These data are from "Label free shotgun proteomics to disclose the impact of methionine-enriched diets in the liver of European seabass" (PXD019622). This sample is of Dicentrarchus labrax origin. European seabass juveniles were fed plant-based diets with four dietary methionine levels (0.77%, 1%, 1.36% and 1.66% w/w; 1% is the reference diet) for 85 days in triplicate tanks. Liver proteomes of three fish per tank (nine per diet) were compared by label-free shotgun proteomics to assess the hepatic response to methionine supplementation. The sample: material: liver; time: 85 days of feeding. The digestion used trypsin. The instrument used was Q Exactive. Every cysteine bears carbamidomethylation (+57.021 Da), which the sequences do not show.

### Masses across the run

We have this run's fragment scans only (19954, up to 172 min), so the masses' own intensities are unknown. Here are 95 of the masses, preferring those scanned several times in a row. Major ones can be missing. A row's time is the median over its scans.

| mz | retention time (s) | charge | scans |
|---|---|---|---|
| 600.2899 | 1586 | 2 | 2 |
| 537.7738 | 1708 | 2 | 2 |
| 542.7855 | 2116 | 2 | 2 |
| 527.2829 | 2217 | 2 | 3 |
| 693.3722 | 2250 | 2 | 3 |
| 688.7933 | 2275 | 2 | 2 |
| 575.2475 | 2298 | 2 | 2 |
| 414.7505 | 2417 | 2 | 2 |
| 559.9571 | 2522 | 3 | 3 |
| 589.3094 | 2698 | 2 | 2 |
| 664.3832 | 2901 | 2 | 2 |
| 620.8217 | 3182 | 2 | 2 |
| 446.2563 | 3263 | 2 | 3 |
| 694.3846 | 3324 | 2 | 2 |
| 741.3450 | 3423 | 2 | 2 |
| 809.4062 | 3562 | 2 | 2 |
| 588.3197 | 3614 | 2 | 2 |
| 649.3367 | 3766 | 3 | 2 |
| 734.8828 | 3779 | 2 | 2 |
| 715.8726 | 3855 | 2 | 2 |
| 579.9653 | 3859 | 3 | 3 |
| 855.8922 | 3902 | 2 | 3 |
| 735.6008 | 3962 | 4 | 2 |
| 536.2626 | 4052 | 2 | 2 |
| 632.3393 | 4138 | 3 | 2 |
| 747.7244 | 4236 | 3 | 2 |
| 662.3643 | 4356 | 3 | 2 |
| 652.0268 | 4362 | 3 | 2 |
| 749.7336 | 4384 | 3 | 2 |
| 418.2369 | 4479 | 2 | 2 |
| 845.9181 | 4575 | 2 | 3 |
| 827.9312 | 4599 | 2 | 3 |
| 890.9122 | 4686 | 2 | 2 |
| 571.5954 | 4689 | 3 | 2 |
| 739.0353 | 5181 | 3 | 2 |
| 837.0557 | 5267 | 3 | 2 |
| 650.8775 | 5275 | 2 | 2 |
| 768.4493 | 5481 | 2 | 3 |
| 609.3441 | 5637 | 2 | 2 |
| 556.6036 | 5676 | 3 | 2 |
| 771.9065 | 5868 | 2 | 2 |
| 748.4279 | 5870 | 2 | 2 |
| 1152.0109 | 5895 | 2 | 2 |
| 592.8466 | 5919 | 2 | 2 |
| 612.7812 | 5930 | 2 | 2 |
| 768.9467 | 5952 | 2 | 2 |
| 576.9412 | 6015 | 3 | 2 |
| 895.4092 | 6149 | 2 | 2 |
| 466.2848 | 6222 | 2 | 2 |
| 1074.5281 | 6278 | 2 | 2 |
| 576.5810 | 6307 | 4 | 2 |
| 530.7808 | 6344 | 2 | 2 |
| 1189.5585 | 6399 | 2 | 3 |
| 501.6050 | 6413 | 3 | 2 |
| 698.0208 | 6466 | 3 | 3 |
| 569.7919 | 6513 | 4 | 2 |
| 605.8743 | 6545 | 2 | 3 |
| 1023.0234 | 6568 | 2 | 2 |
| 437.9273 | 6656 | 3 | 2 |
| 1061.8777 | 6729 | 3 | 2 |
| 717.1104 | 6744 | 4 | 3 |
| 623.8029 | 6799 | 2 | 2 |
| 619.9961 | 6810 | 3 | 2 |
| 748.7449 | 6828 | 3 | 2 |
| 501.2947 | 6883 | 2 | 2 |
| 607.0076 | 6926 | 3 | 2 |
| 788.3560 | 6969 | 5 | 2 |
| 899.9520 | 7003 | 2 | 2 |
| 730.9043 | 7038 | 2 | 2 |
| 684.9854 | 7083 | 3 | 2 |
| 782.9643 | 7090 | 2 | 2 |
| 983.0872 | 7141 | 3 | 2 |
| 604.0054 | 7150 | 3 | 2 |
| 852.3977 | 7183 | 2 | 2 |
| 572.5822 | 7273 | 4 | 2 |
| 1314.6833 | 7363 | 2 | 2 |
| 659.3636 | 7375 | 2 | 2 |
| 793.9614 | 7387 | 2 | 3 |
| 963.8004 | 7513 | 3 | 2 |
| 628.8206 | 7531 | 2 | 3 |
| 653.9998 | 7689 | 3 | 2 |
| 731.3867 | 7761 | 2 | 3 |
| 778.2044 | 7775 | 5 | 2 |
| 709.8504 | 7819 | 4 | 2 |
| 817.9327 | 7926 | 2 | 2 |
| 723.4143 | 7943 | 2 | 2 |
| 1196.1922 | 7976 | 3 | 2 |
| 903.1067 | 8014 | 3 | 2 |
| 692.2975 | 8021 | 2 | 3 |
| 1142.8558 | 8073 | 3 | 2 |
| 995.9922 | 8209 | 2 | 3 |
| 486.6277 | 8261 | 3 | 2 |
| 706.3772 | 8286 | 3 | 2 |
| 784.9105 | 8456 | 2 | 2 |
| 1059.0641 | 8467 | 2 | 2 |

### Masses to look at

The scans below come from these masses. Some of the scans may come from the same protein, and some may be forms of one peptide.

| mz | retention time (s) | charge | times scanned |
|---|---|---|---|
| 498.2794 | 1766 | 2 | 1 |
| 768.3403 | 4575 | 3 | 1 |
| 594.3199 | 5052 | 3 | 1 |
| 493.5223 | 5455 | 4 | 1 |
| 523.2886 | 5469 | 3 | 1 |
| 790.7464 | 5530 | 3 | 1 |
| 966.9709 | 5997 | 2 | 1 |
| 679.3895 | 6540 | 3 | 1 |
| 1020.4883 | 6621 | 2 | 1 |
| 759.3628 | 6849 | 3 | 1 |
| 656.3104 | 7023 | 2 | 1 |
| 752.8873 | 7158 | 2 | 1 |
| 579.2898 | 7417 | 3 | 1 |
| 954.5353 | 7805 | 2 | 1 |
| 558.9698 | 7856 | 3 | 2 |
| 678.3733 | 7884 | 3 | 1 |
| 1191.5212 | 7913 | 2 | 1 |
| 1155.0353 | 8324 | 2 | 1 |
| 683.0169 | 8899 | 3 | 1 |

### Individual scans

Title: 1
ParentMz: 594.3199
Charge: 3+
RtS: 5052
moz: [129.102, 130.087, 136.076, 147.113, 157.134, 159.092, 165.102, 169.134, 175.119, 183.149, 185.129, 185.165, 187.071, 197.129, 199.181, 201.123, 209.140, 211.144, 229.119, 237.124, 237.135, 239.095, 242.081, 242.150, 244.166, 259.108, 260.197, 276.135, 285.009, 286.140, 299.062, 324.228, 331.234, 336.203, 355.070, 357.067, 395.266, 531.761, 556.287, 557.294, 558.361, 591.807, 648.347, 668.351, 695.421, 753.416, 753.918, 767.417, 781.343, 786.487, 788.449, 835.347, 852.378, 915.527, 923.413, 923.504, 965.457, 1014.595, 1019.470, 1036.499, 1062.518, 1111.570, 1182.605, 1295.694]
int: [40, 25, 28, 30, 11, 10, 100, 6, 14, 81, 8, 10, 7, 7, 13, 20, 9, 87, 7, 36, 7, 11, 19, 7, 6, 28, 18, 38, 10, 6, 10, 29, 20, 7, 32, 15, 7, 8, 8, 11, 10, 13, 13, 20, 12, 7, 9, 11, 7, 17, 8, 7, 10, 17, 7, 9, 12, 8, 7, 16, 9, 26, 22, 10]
Rank 1: FQPLLAGMNNHNIALK - high
From: Diaphanous related formin 1 (A0A8C4I047)
Fragment assignments: 129.102: y1-H2O | 130.087: y1-NH3 | 147.113: y1 | 242.150: LAG internal | 259.108: b2-NH3 | 260.197: y2 | 276.135: b2 | 324.228: PLL internal | 331.234: y3 | 395.266: PLLA internal | 556.287: y10++ | 558.361: y5 | 591.807: y11++ | 648.347: y12++ | 695.421: y6 | 753.416: y14++ | 753.918: y14++ isotope | 923.504: y8 | 1111.570: y10 | 1182.605: y11 | 1295.694: y12

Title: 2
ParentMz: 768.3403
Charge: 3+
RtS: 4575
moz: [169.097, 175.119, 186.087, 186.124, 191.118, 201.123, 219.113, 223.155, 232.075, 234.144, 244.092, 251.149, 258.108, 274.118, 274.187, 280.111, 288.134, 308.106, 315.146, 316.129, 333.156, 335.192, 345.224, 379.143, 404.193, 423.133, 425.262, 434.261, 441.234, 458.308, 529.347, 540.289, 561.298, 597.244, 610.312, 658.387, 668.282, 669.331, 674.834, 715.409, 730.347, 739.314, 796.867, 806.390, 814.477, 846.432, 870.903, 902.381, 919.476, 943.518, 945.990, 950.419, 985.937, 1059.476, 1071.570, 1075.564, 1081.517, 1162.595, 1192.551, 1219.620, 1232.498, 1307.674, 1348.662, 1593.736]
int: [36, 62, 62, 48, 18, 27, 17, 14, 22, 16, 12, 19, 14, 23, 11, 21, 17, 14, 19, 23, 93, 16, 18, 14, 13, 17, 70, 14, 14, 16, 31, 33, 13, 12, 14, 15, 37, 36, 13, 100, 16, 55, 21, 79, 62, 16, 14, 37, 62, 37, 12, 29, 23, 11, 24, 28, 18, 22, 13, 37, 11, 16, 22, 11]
Rank 1: NAFACFDEEGSGVIHEDHLR - high
From: EF-hand domain-containing protein (myl9b, A0A8P4KSD3)
Fragment assignments: 175.119: y1 | 186.087: b2 | 191.118: AF-CO internal | 219.113: AF internal | 223.155: IH-CO internal | 232.075: AC internal | 251.149: IH internal | 280.111: CF-CO internal | 308.106: CF internal | 315.146: b3-H2O | 316.129: b3-NH3 | 333.156: b3 | 379.143: FAC internal | 404.193: b4 | 423.133: CFD internal | 425.262: y3 | 540.289: y4 | 610.312: y11++ | 669.331: y5 | 674.834: y12++ | 730.347: y13-H2O++ | 796.867: y14++ | 806.390: y6 | 919.476: y7 | 950.419: y16++ | 985.937: y17++ | 1059.476: y18++ | 1075.564: y9 | 1162.595: y10 | 1219.620: y11 | 1348.662: y12

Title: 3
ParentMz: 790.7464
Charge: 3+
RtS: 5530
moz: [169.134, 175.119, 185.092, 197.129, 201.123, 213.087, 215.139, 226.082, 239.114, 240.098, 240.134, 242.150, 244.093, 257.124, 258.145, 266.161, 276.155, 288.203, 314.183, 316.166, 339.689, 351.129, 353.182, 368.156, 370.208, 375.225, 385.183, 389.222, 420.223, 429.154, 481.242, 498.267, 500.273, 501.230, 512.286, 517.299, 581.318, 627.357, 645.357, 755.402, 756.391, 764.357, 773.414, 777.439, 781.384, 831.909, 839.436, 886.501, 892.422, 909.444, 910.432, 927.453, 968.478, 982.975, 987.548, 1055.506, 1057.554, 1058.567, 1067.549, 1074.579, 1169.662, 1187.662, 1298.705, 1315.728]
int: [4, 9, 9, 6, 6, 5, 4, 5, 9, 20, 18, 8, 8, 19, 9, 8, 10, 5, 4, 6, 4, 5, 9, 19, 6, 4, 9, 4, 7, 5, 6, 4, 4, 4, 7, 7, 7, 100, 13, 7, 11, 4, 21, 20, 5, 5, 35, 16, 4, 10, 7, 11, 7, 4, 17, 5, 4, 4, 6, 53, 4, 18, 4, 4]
Rank 1: EKENQGLQQQLSTLQQQIEK - high
From: Diaphanous related formin 1 (A0A8C4I047)
Fragment assignments: 185.092: b3-H2O++ | 197.129: TL-H2O internal | 201.123: LS internal | 215.139: TL internal | 226.082: EN-H2O internal | 240.134: b2-H2O | 242.150: LQ internal | 244.093: EN internal | 257.124: QQ internal | 258.145: b2 | 276.155: y2 | 370.208: LQQ internal | 385.183: QQQ internal | 498.267: LQQQ internal | 500.273: y4-NH3 | 501.230: b4 | 517.299: y4 | 645.357: y5 | 755.402: y6-H2O | 756.391: y6-NH3 | 773.414: y6 | 781.384: b7-H2O | 886.501: y7 | 909.444: b8-H2O | 910.432: b8-NH3 | 927.453: b8 | 987.548: y8 | 1055.506: b9 | 1057.554: y9-NH3 | 1074.579: y9 | 1169.662: y10-H2O | 1187.662: y10 | 1298.705: y11-NH3 | 1315.728: y11
Looks chimeric with: HKPFAPVPCGNLTENWNEVEPDPNQLR/4 at m/z 790.38, with 175.119: y1 | 266.161: b2 | 288.203: y2 | 581.318: b5 | 627.357: y5 | 777.439: b7 | 839.436: y7 | 968.478: y8 | 1067.549: y9

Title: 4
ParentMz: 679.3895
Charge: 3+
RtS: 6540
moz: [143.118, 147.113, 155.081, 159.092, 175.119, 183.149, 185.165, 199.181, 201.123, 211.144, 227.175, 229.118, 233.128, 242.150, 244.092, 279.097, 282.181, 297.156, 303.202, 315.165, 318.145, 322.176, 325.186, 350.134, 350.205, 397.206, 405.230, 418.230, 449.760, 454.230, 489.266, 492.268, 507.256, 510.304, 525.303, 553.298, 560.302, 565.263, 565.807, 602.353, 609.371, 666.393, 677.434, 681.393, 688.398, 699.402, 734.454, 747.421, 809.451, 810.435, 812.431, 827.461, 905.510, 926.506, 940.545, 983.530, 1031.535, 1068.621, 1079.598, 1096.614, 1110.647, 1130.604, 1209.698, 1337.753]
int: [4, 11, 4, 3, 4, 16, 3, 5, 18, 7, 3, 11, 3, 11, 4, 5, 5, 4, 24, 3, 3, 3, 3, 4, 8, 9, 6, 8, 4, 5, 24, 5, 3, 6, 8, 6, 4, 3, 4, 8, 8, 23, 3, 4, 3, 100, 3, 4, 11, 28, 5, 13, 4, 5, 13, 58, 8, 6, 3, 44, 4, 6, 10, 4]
Rank 1: KGPNIVGPYGLLQPIADGVK - high
From: NADH-ubiquinone oxidoreductase chain 1 (ND1, A0A0A7BWX2)
Fragment assignments: 147.113: y1 | 155.081: GP internal | 183.149: PI-CO internal | 199.181: LL-CO internal | 211.144: PI internal | 227.175: LL internal | 242.150: LQ internal | 244.092: ADG internal | 282.181: PIA internal | 303.202: y3 | 318.145: GPY internal | 325.186: b7-NH3++ | 350.205: y7++ | 397.206: PIAD internal | 405.230: y8-H2O++ | 418.230: y4 | 454.230: PIADG internal | 489.266: y5 | 492.268: b10++ | 510.304: b5 | 553.298: PIADGV internal | 602.353: y6 | 609.371: b6 | 666.393: b7 | 681.393: y7-H2O | 699.402: y7 | 809.451: y8-H2O | 810.435: y8-NH3 | 827.461: y8 | 926.506: b9 | 940.545: y9 | 983.530: b10 | 1068.621: a11 | 1096.614: b11 | 1110.647: y11 | 1209.698: b12 | 1337.753: b13

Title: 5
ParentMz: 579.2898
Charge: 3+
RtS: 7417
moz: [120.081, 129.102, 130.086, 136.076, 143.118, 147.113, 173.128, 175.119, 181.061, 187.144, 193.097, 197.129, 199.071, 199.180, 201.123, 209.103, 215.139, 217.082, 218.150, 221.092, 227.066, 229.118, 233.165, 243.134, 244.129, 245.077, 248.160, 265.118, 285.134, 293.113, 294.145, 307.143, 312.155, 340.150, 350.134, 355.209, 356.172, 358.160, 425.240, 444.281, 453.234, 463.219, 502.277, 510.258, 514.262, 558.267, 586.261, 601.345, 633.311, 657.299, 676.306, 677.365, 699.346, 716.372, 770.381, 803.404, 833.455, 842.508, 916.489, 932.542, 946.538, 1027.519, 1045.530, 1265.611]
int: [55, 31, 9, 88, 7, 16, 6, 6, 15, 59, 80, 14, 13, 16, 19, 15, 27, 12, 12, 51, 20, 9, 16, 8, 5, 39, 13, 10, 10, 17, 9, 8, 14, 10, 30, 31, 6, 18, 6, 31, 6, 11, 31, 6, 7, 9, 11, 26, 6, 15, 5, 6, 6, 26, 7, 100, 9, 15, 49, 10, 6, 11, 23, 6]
Rank 1: EDLLGYEISDVFHAK - high
From: Sorting and assembly machinery component 50 homolog, like (A0A8C4H9X4)
Fragment assignments: 120.081: imm. F | 129.102: y1-H2O | 130.086: y1-NH3 | 136.076: imm. Y | 147.113: y1 | 193.097: GY-CO internal | 201.123: y2-NH3 | 209.103: HA internal | 215.139: EI-CO internal | 217.082: a2 | 218.150: y2 | 221.092: GY internal | 227.066: b2-H2O | 229.118: DL internal | 243.134: EI internal | 245.077: b2 | 265.118: YE-CO internal | 285.134: FH internal | 293.113: YE internal | 340.150: b3-H2O | 350.134: GYE internal | 355.209: y3 | 356.172: FHA internal | 358.160: b3 | 453.234: b4-H2O | 463.219: LGYE internal | 502.277: y4 | 510.258: b5-H2O | 514.262: y9-H2O++ | 601.345: y5 | 633.311: y11++ | 699.346: y6-NH3 | 716.372: y6 | 803.404: y7 | 916.489: y8 | 1027.519: y9-H2O | 1045.530: y9 | 1265.611: y11

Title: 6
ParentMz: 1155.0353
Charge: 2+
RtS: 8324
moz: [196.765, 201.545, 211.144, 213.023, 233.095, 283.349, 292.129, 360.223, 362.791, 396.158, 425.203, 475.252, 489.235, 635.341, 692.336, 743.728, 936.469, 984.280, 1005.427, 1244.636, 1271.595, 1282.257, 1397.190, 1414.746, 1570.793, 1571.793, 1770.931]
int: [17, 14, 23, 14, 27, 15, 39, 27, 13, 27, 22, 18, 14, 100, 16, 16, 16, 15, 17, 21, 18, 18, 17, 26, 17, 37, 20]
Rank 1: YQTDCAPINGYFMIPLYDK - low
From: Nodal modulator 1 (nomo, A0A8C4IBJ2), if the peptide is right
Fragment assignments: 292.129: b2 | 425.203: y3 | 489.235: PLYD internal | 635.341: y5 | 692.336: PINGYF internal | 1570.793: y13

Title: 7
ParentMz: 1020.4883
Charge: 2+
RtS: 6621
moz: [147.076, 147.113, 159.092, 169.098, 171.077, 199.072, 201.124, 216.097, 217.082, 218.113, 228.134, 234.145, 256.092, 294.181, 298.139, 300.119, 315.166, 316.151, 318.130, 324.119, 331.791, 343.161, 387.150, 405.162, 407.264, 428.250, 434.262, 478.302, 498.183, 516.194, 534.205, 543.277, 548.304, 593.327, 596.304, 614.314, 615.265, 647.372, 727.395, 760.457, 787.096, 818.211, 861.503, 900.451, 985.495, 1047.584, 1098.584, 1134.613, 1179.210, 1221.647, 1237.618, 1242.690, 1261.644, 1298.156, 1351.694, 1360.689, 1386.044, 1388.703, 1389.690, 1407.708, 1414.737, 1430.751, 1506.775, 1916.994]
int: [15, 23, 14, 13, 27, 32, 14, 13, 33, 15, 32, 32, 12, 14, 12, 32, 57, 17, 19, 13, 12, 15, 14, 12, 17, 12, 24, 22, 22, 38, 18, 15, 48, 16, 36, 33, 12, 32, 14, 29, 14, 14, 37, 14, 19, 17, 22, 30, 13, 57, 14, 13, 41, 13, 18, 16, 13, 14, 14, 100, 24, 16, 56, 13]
Rank 1: TSESEVGESSWTLVNSLSK - high
From: Acetylserotonin O-methyltransferase-like (asmtl, A0A8C4EK97)
Fragment assignments: 147.113: y1 | 159.092: imm. W | 171.077: b2-H2O | 199.072: SE-H2O internal | 201.124: SL internal | 217.082: SE internal | 234.145: y2 | 298.139: SEV-H2O internal | 300.119: b3-H2O | 315.166: NSL internal | 316.151: SEV internal | 318.130: b3 | 387.150: b4-H2O | 405.162: b4 | 428.250: TLVN internal | 434.262: y4 | 516.194: b5-H2O | 534.205: b5 | 548.304: y5 | 615.265: b6-H2O | 647.372: y6 | 760.457: y7 | 861.503: y8 | 1047.584: y9 | 1134.613: y10 | 1221.647: y11 | 1389.690: y13-H2O | 1407.708: y13 | 1506.775: y14

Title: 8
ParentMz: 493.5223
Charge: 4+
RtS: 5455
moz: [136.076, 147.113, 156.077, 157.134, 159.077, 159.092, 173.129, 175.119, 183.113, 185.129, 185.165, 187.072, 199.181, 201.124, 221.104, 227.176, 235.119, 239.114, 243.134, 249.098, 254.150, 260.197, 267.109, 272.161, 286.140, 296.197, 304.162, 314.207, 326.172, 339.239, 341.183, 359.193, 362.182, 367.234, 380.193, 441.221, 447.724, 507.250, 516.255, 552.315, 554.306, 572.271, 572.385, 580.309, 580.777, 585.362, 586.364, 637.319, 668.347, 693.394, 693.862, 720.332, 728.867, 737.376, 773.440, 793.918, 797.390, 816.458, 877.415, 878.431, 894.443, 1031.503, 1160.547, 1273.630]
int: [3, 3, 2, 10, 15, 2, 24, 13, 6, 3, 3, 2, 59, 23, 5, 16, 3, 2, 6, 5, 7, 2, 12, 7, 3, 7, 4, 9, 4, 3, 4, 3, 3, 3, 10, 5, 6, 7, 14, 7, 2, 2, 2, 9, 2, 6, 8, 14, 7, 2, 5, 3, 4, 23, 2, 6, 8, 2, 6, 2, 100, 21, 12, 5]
Rank 1: LLSAISILEHPENLHER - high
From: Diaphanous related formin 1 (A0A8C4I047)
Fragment assignments: 157.134: AI-CO internal | 159.077: SA internal | 173.129: LS-CO internal | 175.119: y1 | 183.113: LS-H2O internal | 185.129: AI internal | 199.181: a2 | 201.124: LS internal | 227.176: b2 | 235.119: HP internal | 239.114: EH-CO internal | 243.134: LE internal | 249.098: EH-H2O internal | 254.150: LSA-H2O internal | 267.109: EH internal | 272.161: LSA internal | 296.197: b3-H2O | 304.162: y2 | 314.207: b3 | 359.193: SAIS internal | 362.182: LEH-H2O internal | 367.234: b4-H2O | 380.193: LEH internal | 441.221: y3 | 447.724: y7++ | 507.250: y8-H2O++ | 516.255: y8++ | 554.306: y4 | 580.777: y9++ | 585.362: b6 | 637.319: y10++ | 668.347: y5 | 693.862: y11++ | 720.332: PENLHE internal | 728.867: y12-NH3++ | 737.376: y12++ | 793.918: y13++ | 797.390: y6 | 877.415: y7-NH3 | 894.443: y7 | 1031.503: y8 | 1160.547: y9 | 1273.630: y10

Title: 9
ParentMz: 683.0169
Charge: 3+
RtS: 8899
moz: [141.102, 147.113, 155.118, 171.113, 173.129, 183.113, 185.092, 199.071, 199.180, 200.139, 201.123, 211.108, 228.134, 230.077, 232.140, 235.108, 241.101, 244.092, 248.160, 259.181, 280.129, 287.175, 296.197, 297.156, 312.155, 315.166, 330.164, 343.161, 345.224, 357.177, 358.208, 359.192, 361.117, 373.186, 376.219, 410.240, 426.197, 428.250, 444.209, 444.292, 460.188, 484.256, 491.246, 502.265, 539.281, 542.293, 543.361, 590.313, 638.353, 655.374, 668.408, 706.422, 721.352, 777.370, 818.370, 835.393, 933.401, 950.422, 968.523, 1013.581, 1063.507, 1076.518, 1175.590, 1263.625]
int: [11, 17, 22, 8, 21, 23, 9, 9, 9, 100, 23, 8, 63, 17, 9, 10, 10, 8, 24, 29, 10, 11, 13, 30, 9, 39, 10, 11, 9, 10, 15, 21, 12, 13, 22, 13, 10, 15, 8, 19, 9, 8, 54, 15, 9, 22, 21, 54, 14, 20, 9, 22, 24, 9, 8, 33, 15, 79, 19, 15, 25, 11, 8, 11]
Rank 1: NLSLNIESLIDNMVDQTK - high
From: Diaphanous related formin 1 (A0A8C4I047)
Fragment assignments: 147.113: y1 | 173.129: LS-CO internal | 183.113: LS-H2O internal | 200.139: a2 | 201.123: LS internal | 211.108: b2-NH3 | 228.134: b2 | 230.077: DN internal | 244.092: DQ internal | 248.160: y2 | 287.175: a3 | 297.156: b3-H2O | 312.155: IES-H2O internal | 315.166: b3 | 330.164: IES internal | 343.161: IDN internal | 357.177: NIE internal | 358.208: y3-H2O | 359.192: y3-NH3 | 361.117: DNM internal | 376.219: y3 | 410.240: b4-H2O | 428.250: b4 | 444.209: NIES internal | 460.188: DNMV internal | 491.246: y4 | 542.293: b5 | 590.313: y5 | 638.353: b6-NH3 | 655.374: b6 | 721.352: y6 | 818.370: y7-NH3 | 835.393: y7 | 933.401: y8-NH3 | 950.422: y8 | 1063.507: y9 | 1263.625: y11

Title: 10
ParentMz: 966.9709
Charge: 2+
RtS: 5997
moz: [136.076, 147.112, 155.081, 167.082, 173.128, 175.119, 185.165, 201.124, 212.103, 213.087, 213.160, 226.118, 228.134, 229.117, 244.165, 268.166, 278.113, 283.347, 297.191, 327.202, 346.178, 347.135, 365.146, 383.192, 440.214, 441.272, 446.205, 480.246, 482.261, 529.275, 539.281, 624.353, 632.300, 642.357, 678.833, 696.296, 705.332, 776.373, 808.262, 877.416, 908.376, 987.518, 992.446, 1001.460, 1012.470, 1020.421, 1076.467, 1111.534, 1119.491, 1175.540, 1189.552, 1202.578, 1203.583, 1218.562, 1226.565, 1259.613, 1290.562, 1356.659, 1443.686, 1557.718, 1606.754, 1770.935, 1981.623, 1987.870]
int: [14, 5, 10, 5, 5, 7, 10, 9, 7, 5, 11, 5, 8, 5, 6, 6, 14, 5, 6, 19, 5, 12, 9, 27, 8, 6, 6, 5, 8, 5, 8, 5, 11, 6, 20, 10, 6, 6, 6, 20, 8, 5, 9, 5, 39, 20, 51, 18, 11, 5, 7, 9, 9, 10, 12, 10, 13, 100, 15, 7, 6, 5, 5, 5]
Rank 1: VLNYSPGPLDTAMQEAAR - fairly high
From: Sepiapterin reductase (A0A8C4FCE9)
Fragment assignments: 136.076: imm. Y | 175.119: y1 | 185.165: a2 | 213.160: b2 | 268.166: GPL internal | 327.202: b3 | 347.135: NYS-H2O internal | 365.146: NYS internal | 383.192: GPLD internal | 480.246: PGPLD internal | 678.833: y13++ | 705.332: y6 | 776.373: y7 | 877.416: y8 | 992.446: y9 | 1202.578: y11 | 1203.583: y11 isotope | 1259.613: y12 | 1356.659: y13 | 1443.686: y14 | 1606.754: y15

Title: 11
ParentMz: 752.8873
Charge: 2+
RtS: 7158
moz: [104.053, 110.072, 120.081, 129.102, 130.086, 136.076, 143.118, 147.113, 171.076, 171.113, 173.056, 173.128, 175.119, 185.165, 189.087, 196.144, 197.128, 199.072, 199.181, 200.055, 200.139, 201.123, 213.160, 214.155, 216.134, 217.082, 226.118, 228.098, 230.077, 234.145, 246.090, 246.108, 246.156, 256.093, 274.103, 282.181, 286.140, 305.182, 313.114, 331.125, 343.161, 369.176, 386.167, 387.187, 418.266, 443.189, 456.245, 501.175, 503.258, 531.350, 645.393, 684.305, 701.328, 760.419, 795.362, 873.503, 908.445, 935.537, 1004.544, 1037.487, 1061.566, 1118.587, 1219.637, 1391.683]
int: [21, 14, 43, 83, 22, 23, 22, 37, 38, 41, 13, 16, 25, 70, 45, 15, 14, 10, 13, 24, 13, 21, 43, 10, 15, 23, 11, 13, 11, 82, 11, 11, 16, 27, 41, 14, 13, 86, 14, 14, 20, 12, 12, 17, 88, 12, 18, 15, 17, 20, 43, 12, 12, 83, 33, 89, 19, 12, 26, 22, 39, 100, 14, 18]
Rank 1: no peptide assigned

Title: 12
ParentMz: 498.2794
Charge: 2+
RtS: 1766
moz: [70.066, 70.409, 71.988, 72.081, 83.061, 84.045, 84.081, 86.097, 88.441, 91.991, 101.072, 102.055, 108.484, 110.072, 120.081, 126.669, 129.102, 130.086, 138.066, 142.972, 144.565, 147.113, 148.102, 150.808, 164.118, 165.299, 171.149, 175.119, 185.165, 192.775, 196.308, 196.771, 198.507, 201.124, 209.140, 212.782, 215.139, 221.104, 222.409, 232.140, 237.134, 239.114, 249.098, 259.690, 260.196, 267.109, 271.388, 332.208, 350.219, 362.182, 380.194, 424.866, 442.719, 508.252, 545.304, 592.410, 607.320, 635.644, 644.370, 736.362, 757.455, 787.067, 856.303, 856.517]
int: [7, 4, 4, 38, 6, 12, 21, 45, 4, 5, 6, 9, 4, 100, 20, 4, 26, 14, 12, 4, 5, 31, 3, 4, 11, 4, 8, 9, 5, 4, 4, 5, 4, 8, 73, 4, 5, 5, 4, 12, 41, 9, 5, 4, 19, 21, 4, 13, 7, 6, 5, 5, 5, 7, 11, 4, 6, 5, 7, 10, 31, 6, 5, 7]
Rank 1: HELQVELK - high
From: Diaphanous related formin 1 (A0A8C4I047)
Fragment assignments: 72.081: imm. V | 84.045: imm. E-H2O | 84.081: imm. K-NH3 | 86.097: imm. L/I | 101.072: imm. Q | 102.055: imm. E | 110.072: imm. H | 129.102: y1-H2O | 130.086: y1-NH3 | 147.113: y1 | 239.114: a2 | 249.098: b2-H2O | 260.196: y2 | 267.109: b2 | 362.182: b3-H2O | 380.194: b3 | 508.252: b4 | 607.320: b5 | 736.362: b6
Looks chimeric with: HVIVLAEGR/2 at m/z 497.30, with 175.119: y1 | 232.140: y2 | 237.134: b2 | 350.219: b3 | 545.304: y5 | 644.370: y6 | 757.455: y7

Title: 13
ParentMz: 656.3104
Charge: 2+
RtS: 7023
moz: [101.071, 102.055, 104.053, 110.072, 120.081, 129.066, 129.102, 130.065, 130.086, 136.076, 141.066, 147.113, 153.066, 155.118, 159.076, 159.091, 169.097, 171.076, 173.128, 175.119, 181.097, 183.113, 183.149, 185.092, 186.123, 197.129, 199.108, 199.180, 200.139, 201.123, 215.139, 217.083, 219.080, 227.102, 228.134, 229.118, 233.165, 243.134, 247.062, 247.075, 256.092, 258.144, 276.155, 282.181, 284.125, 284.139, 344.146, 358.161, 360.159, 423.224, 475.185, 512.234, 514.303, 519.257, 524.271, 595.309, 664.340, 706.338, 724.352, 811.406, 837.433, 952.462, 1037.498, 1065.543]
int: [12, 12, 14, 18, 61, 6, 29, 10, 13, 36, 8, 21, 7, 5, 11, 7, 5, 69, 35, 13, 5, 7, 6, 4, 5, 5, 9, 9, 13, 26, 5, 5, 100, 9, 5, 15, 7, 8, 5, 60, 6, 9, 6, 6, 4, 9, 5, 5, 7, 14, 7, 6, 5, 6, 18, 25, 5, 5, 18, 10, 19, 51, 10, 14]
Rank 1: DMIDLEATFEK - high
From: V-type proton ATPase subunit a (atp6v0a1a, A0A8C4NTL9)
Fragment assignments: 102.055: imm. E | 104.053: imm. M | 120.081: imm. F | 129.102: y1-H2O | 130.086: y1-NH3 | 147.113: y1 | 201.123: ID-CO internal | 215.139: LE-CO internal | 219.080: a2 | 229.118: ID internal | 243.134: LE internal | 247.075: b2 | 258.144: y2-H2O | 276.155: y2 | 358.161: DLE internal | 360.159: b3 | 423.224: y3 | 475.185: b4 | 524.271: y4 | 595.309: y5 | 706.338: y6-H2O | 724.352: y6 | 837.433: y7 | 952.462: y8 | 1065.543: y9

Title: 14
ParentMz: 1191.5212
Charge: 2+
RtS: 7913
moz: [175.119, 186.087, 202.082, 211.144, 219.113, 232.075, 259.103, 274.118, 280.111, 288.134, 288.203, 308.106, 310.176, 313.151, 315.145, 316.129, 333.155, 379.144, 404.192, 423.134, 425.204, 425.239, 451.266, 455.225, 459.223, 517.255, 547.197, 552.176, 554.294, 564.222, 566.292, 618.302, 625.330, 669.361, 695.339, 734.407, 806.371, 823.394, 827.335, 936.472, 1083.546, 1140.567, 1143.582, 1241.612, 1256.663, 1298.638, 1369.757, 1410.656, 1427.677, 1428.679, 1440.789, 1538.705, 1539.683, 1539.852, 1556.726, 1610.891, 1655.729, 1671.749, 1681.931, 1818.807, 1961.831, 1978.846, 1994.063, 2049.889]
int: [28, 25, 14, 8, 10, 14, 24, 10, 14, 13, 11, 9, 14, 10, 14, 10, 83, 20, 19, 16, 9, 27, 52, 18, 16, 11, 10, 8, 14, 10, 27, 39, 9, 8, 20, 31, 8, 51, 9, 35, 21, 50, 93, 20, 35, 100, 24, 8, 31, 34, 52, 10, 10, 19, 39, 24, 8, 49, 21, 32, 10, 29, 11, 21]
Rank 1: NAFACFDEEGTGFIQEDYLR - high
From: a variant or close relative of EF-hand domain-containing protein (myl9b, A0A8P4KSD3)
Fragment assignments: 175.119: y1 | 186.087: b2 | 219.113: AF internal | 232.075: AC internal | 280.111: CF-CO internal | 288.203: y2 | 308.106: CF internal | 315.145: b3-H2O | 316.129: b3-NH3 | 333.155: b3 | 379.144: FAC internal | 404.192: b4 | 423.134: CFD internal | 451.266: y3 | 547.197: b5-NH3 | 552.176: CFDE internal | 564.222: b5 | 566.292: y4 | 695.339: y5 | 806.371: y6-NH3 | 823.394: y6 | 936.472: y7 | 1083.546: y8 | 1140.567: y9 | 1241.612: y10 | 1298.638: y11 | 1410.656: y12-NH3 | 1427.677: y12 | 1428.679: y12 isotope | 1538.705: y13-H2O | 1539.683: y13-NH3 | 1556.726: y13 | 1671.749: y14 | 1818.807: y15 | 1961.831: y16-NH3 | 1978.846: y16 | 2049.889: y17

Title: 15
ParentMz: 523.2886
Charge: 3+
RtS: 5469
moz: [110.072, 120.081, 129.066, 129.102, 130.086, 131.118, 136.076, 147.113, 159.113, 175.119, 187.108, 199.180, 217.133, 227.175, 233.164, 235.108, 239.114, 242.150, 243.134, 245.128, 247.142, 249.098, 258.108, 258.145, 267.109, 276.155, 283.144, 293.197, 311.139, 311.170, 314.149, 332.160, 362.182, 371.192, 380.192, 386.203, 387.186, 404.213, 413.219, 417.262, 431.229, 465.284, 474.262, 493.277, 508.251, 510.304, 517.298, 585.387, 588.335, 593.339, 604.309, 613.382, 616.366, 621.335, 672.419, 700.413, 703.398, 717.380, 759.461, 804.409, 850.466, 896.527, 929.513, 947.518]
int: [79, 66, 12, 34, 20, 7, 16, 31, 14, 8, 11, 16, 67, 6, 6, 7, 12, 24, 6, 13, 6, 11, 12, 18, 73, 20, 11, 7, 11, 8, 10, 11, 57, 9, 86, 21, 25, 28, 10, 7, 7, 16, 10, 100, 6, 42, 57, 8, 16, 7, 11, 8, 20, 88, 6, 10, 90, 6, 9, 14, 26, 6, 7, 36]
Rank 1: HELLQPFSVLQEK - high
From: Proliferation-associated 2G4, a (pa2g4a, A0A8C4EWI4)
Fragment assignments: 110.072: imm. H | 120.081: imm. F | 129.102: y1-H2O | 130.086: y1-NH3 | 147.113: y1 | 159.113: SV-CO internal | 187.108: SV internal | 199.180: LL-CO internal | 217.133: PF-CO internal | 227.175: LL internal | 235.108: FS internal | 239.114: a2 | 242.150: LQ internal | 243.134: EL internal | 245.128: PF internal | 247.142: b4++ | 249.098: b2-H2O | 258.108: QE internal | 258.145: y2-H2O | 267.109: b2 | 276.155: y2 | 311.170: b5++ | 314.149: PFS-H2O internal | 332.160: PFS internal | 362.182: b3-H2O | 371.192: LQE internal | 380.192: b3 | 386.203: y3-H2O | 387.186: y3-NH3 | 404.213: y3 | 431.229: PFSV internal | 465.284: a4 | 474.262: y8++ | 493.277: b4 | 517.298: y4 | 593.339: a5 | 604.309: b5-NH3 | 616.366: y5 | 621.335: b5 | 703.398: y6 | 850.466: y7 | 929.513: y8-H2O | 947.518: y8
Looks chimeric with: LFRPVSPEGNVHTLGDLLK/4 at m/z 523.80, with 417.262: b3 | 613.382: b5 | 700.413: b6 | 759.461: y7

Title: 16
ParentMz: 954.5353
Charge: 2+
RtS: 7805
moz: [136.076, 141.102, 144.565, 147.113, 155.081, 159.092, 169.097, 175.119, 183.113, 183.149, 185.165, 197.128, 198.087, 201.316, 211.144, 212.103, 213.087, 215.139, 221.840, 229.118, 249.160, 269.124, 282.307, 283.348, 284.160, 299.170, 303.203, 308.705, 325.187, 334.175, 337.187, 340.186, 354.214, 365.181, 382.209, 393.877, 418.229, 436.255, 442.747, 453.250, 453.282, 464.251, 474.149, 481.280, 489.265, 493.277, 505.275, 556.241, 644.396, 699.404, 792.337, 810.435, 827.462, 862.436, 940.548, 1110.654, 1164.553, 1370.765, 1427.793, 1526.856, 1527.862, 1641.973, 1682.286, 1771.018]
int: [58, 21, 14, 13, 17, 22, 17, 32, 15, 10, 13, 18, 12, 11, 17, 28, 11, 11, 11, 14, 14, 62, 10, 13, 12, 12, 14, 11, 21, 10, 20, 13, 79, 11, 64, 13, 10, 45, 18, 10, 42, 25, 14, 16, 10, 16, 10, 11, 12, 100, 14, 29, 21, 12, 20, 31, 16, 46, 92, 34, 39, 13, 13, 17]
Relative to scan 4, this peptide measures about 128.09 Da lighter. Shared peaks include that scan's y1, y3, y4, y5, y7, y8, y9 and y11. Moved by the same mass: scan 4's b5 to 382.209 (b4 here), b6 to 481.280 (b5 here).
Rank 1: GPNIVGPYGLLQPIADGVK - high
From: NADH-ubiquinone oxidoreductase chain 1 (ND1, A0A0A7BWX2)
Fragment assignments: 136.076: imm. Y | 147.113: y1 | 155.081: b2 | 183.149: PI-CO internal | 211.144: PI internal | 212.103: PN internal | 269.124: b3 | 303.203: y3 | 325.187: PNI internal | 334.175: YGL internal | 354.214: a4 | 365.181: b4-NH3 | 382.209: b4 | 418.229: y4 | 453.282: a5 | 464.251: b5-NH3 | 481.280: b5 | 489.265: y5 | 699.404: y7 | 810.435: y8-NH3 | 827.462: y8 | 940.548: y9 | 1110.654: y11 | 1370.765: y13 | 1427.793: y14 | 1526.856: y15 | 1527.862: y15 isotope

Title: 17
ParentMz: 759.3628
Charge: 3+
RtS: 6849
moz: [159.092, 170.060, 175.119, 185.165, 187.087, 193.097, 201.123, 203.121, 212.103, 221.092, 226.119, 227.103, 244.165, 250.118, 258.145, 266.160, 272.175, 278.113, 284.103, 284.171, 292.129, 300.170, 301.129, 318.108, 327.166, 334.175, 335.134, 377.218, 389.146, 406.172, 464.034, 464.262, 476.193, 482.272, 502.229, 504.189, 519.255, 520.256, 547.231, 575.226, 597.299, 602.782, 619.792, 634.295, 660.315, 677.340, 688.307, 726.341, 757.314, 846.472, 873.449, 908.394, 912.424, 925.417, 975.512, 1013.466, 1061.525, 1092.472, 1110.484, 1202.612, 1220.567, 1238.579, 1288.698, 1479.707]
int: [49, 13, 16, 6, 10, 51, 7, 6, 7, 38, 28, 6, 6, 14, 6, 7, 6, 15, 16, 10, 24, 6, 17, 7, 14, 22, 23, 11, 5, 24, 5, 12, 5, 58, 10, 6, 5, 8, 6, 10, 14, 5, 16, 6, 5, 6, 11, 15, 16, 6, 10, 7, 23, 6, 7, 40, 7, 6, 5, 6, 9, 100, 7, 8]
Rank 1: GYIWNYGAIPQTWEDPTHK - high
From: inorganic diphosphatase (ppa1b, A0A8C4EID5)
Fragment assignments: 159.092: imm. W | 193.097: a2 | 221.092: b2 | 226.119: PQ internal | 250.118: NY-CO internal | 266.160: y2-H2O | 272.175: IW-CO internal | 278.113: NY internal | 284.171: y2 | 292.129: YGA internal | 300.170: IW internal | 301.129: WN internal | 327.166: PQT internal | 334.175: b3 | 335.134: NYG internal | 406.172: NYGA internal | 464.262: y4-H2O | 482.272: y4 | 520.256: b4 | 597.299: y5 | 619.792: y10++ | 634.295: b5 | 726.341: y6 | 757.314: PQTWED internal | 908.394: b8-NH3 | 912.424: y7 | 925.417: b8 | 1013.466: y8 | 1220.567: y10-H2O | 1238.579: y10

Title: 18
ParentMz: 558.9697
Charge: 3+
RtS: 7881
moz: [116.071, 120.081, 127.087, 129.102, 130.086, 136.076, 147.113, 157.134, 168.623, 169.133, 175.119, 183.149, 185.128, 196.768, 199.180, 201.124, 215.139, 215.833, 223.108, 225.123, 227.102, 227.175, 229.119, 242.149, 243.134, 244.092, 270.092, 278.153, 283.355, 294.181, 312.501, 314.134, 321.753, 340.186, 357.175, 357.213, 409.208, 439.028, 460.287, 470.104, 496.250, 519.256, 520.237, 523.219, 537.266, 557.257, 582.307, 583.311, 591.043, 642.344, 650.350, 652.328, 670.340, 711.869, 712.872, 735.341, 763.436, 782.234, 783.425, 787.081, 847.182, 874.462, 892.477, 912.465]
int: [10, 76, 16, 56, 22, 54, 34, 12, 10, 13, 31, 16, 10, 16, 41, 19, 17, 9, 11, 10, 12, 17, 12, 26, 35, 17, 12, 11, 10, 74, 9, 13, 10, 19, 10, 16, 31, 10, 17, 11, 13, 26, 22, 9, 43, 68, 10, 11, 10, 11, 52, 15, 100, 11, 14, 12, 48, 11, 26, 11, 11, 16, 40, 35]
Rank 1: KDSPELLELIQDFK - high
From: Something about silencing protein 10 (UTP3, E6ZFC2)
Fragment assignments: 120.081: imm. F | 129.102: y1-H2O | 130.086: y1-NH3 | 147.113: y1 | 199.180: LL-CO internal | 215.139: EL-CO internal | 225.123: EL-H2O internal | 227.102: b2-NH3 | 227.175: LL internal | 242.149: IQ internal | 243.134: EL internal | 244.092: QD internal | 294.181: y2 | 314.134: b3-NH3 | 340.186: PEL internal | 357.175: IQD internal | 409.208: y3 | 519.256: y4-H2O | 520.237: y4-NH3 | 537.266: y4 | 557.257: b5 | 642.344: a6 | 650.350: y5 | 652.328: b6-H2O | 670.340: b6 | 763.436: y6 | 783.425: b7 | 874.462: y7-H2O | 892.477: y7 | 912.465: b8

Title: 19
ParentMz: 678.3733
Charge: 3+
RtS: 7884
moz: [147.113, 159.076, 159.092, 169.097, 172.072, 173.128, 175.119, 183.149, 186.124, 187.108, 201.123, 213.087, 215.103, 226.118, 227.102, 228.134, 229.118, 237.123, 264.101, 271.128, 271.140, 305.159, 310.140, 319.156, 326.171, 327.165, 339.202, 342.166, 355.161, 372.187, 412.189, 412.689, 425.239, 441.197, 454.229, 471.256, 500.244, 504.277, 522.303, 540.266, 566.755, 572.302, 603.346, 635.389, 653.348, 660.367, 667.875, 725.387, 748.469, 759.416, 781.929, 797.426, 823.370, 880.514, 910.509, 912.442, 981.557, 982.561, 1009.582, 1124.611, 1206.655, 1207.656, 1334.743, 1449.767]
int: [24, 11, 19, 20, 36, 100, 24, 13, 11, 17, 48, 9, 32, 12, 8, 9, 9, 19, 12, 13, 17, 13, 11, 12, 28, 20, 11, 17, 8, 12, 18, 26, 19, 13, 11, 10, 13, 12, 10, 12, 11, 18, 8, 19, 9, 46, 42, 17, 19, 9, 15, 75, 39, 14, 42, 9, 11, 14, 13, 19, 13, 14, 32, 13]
Rank 1: SLGNVIDPLDVIHGVSLER - high
From: Valine--tRNA ligase, mitochondrial (vars2, A0A8P4KK46)
Fragment assignments: 169.097: VS-H2O internal | 172.072: GN internal | 173.128: a2 | 175.119: y1 | 187.108: VS internal | 201.123: b2 | 213.087: DP internal | 215.103: DV internal | 229.118: ID internal | 271.140: GNV internal | 326.171: IDP internal | 355.161: b4-NH3 | 372.187: b4 | 425.239: VIDP internal | 441.197: DPLD internal | 454.229: b5-NH3 | 471.256: b5 | 504.277: y4 | 603.346: y5 | 660.367: y6 | 667.875: y12++ | 725.387: y13++ | 781.929: y14++ | 797.426: y7 | 910.509: y8 | 1009.582: y9 | 1124.611: y10 | 1334.743: y12 | 1449.767: y13

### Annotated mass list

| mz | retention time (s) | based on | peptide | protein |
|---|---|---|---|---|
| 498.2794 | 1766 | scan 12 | HELQVELK | Diaphanous related formin 1 (A0A8C4I047) |
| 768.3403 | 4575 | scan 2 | NAFACFDEEGSGVIHEDHLR | myl9b |
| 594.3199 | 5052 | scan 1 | FQPLLAGMNNHNIALK | Diaphanous related formin 1 (A0A8C4I047) |
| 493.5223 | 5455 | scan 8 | LLSAISILEHPENLHER | Diaphanous related formin 1 (A0A8C4I047) |
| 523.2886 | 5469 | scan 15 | HELLQPFSVLQEK | pa2g4a |
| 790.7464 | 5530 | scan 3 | EKENQGLQQQLSTLQQQIEK | Diaphanous related formin 1 (A0A8C4I047) |
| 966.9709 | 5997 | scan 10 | VLNYSPGPLDTAMQEAAR | Sepiapterin reductase (A0A8C4FCE9) |
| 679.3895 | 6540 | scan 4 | KGPNIVGPYGLLQPIADGVK | ND1 |
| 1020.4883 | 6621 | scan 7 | TSESEVGESSWTLVNSLSK | asmtl |
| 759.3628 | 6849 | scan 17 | GYIWNYGAIPQTWEDPTHK | ppa1b |
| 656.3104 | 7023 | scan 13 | DMIDLEATFEK | atp6v0a1a |
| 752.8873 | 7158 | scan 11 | unlabelled | - |
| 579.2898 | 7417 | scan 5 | EDLLGYEISDVFHAK | Sorting and assembly machinery component 50 homolog, like (A0A8C4H9X4) |
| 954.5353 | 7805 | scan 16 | GPNIVGPYGLLQPIADGVK | ND1 |
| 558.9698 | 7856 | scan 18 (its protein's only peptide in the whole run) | KDSPELLELIQDFK | UTP3 (rests on one peptide) |
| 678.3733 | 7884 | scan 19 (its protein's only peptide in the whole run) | SLGNVIDPLDVIHGVSLER | vars2 (rests on one peptide) |
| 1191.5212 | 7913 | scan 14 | NAFACFDEEGTGFIQEDYLR | a variant or close relative of myl9b |
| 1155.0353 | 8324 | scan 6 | YQTDCAPINGYFMIPLYDK (uncertain) | nomo, if the peptide is right |
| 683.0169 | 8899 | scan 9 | NLSLNIESLIDNMVDQTK | Diaphanous related formin 1 (A0A8C4I047) |

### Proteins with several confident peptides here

- Scans 1, 3, 8, 9 and 12: 5 peptides of Diaphanous related formin 1 (A0A8C4I047). These scans cover residues 217-233, 250-265, 412-429, 452-459 and 487-506 of its 1155 residues.
- Scans 2 and 14: 2 peptides of EF-hand domain-containing protein (myl9b, A0A8P4KSD3) or of its close relatives.
- Scans 4 and 16: 2 peptides of NADH-ubiquinone oxidoreductase chain 1 (ND1, A0A0A7BWX2). These scans cover residues 41-60 of its 324 residues.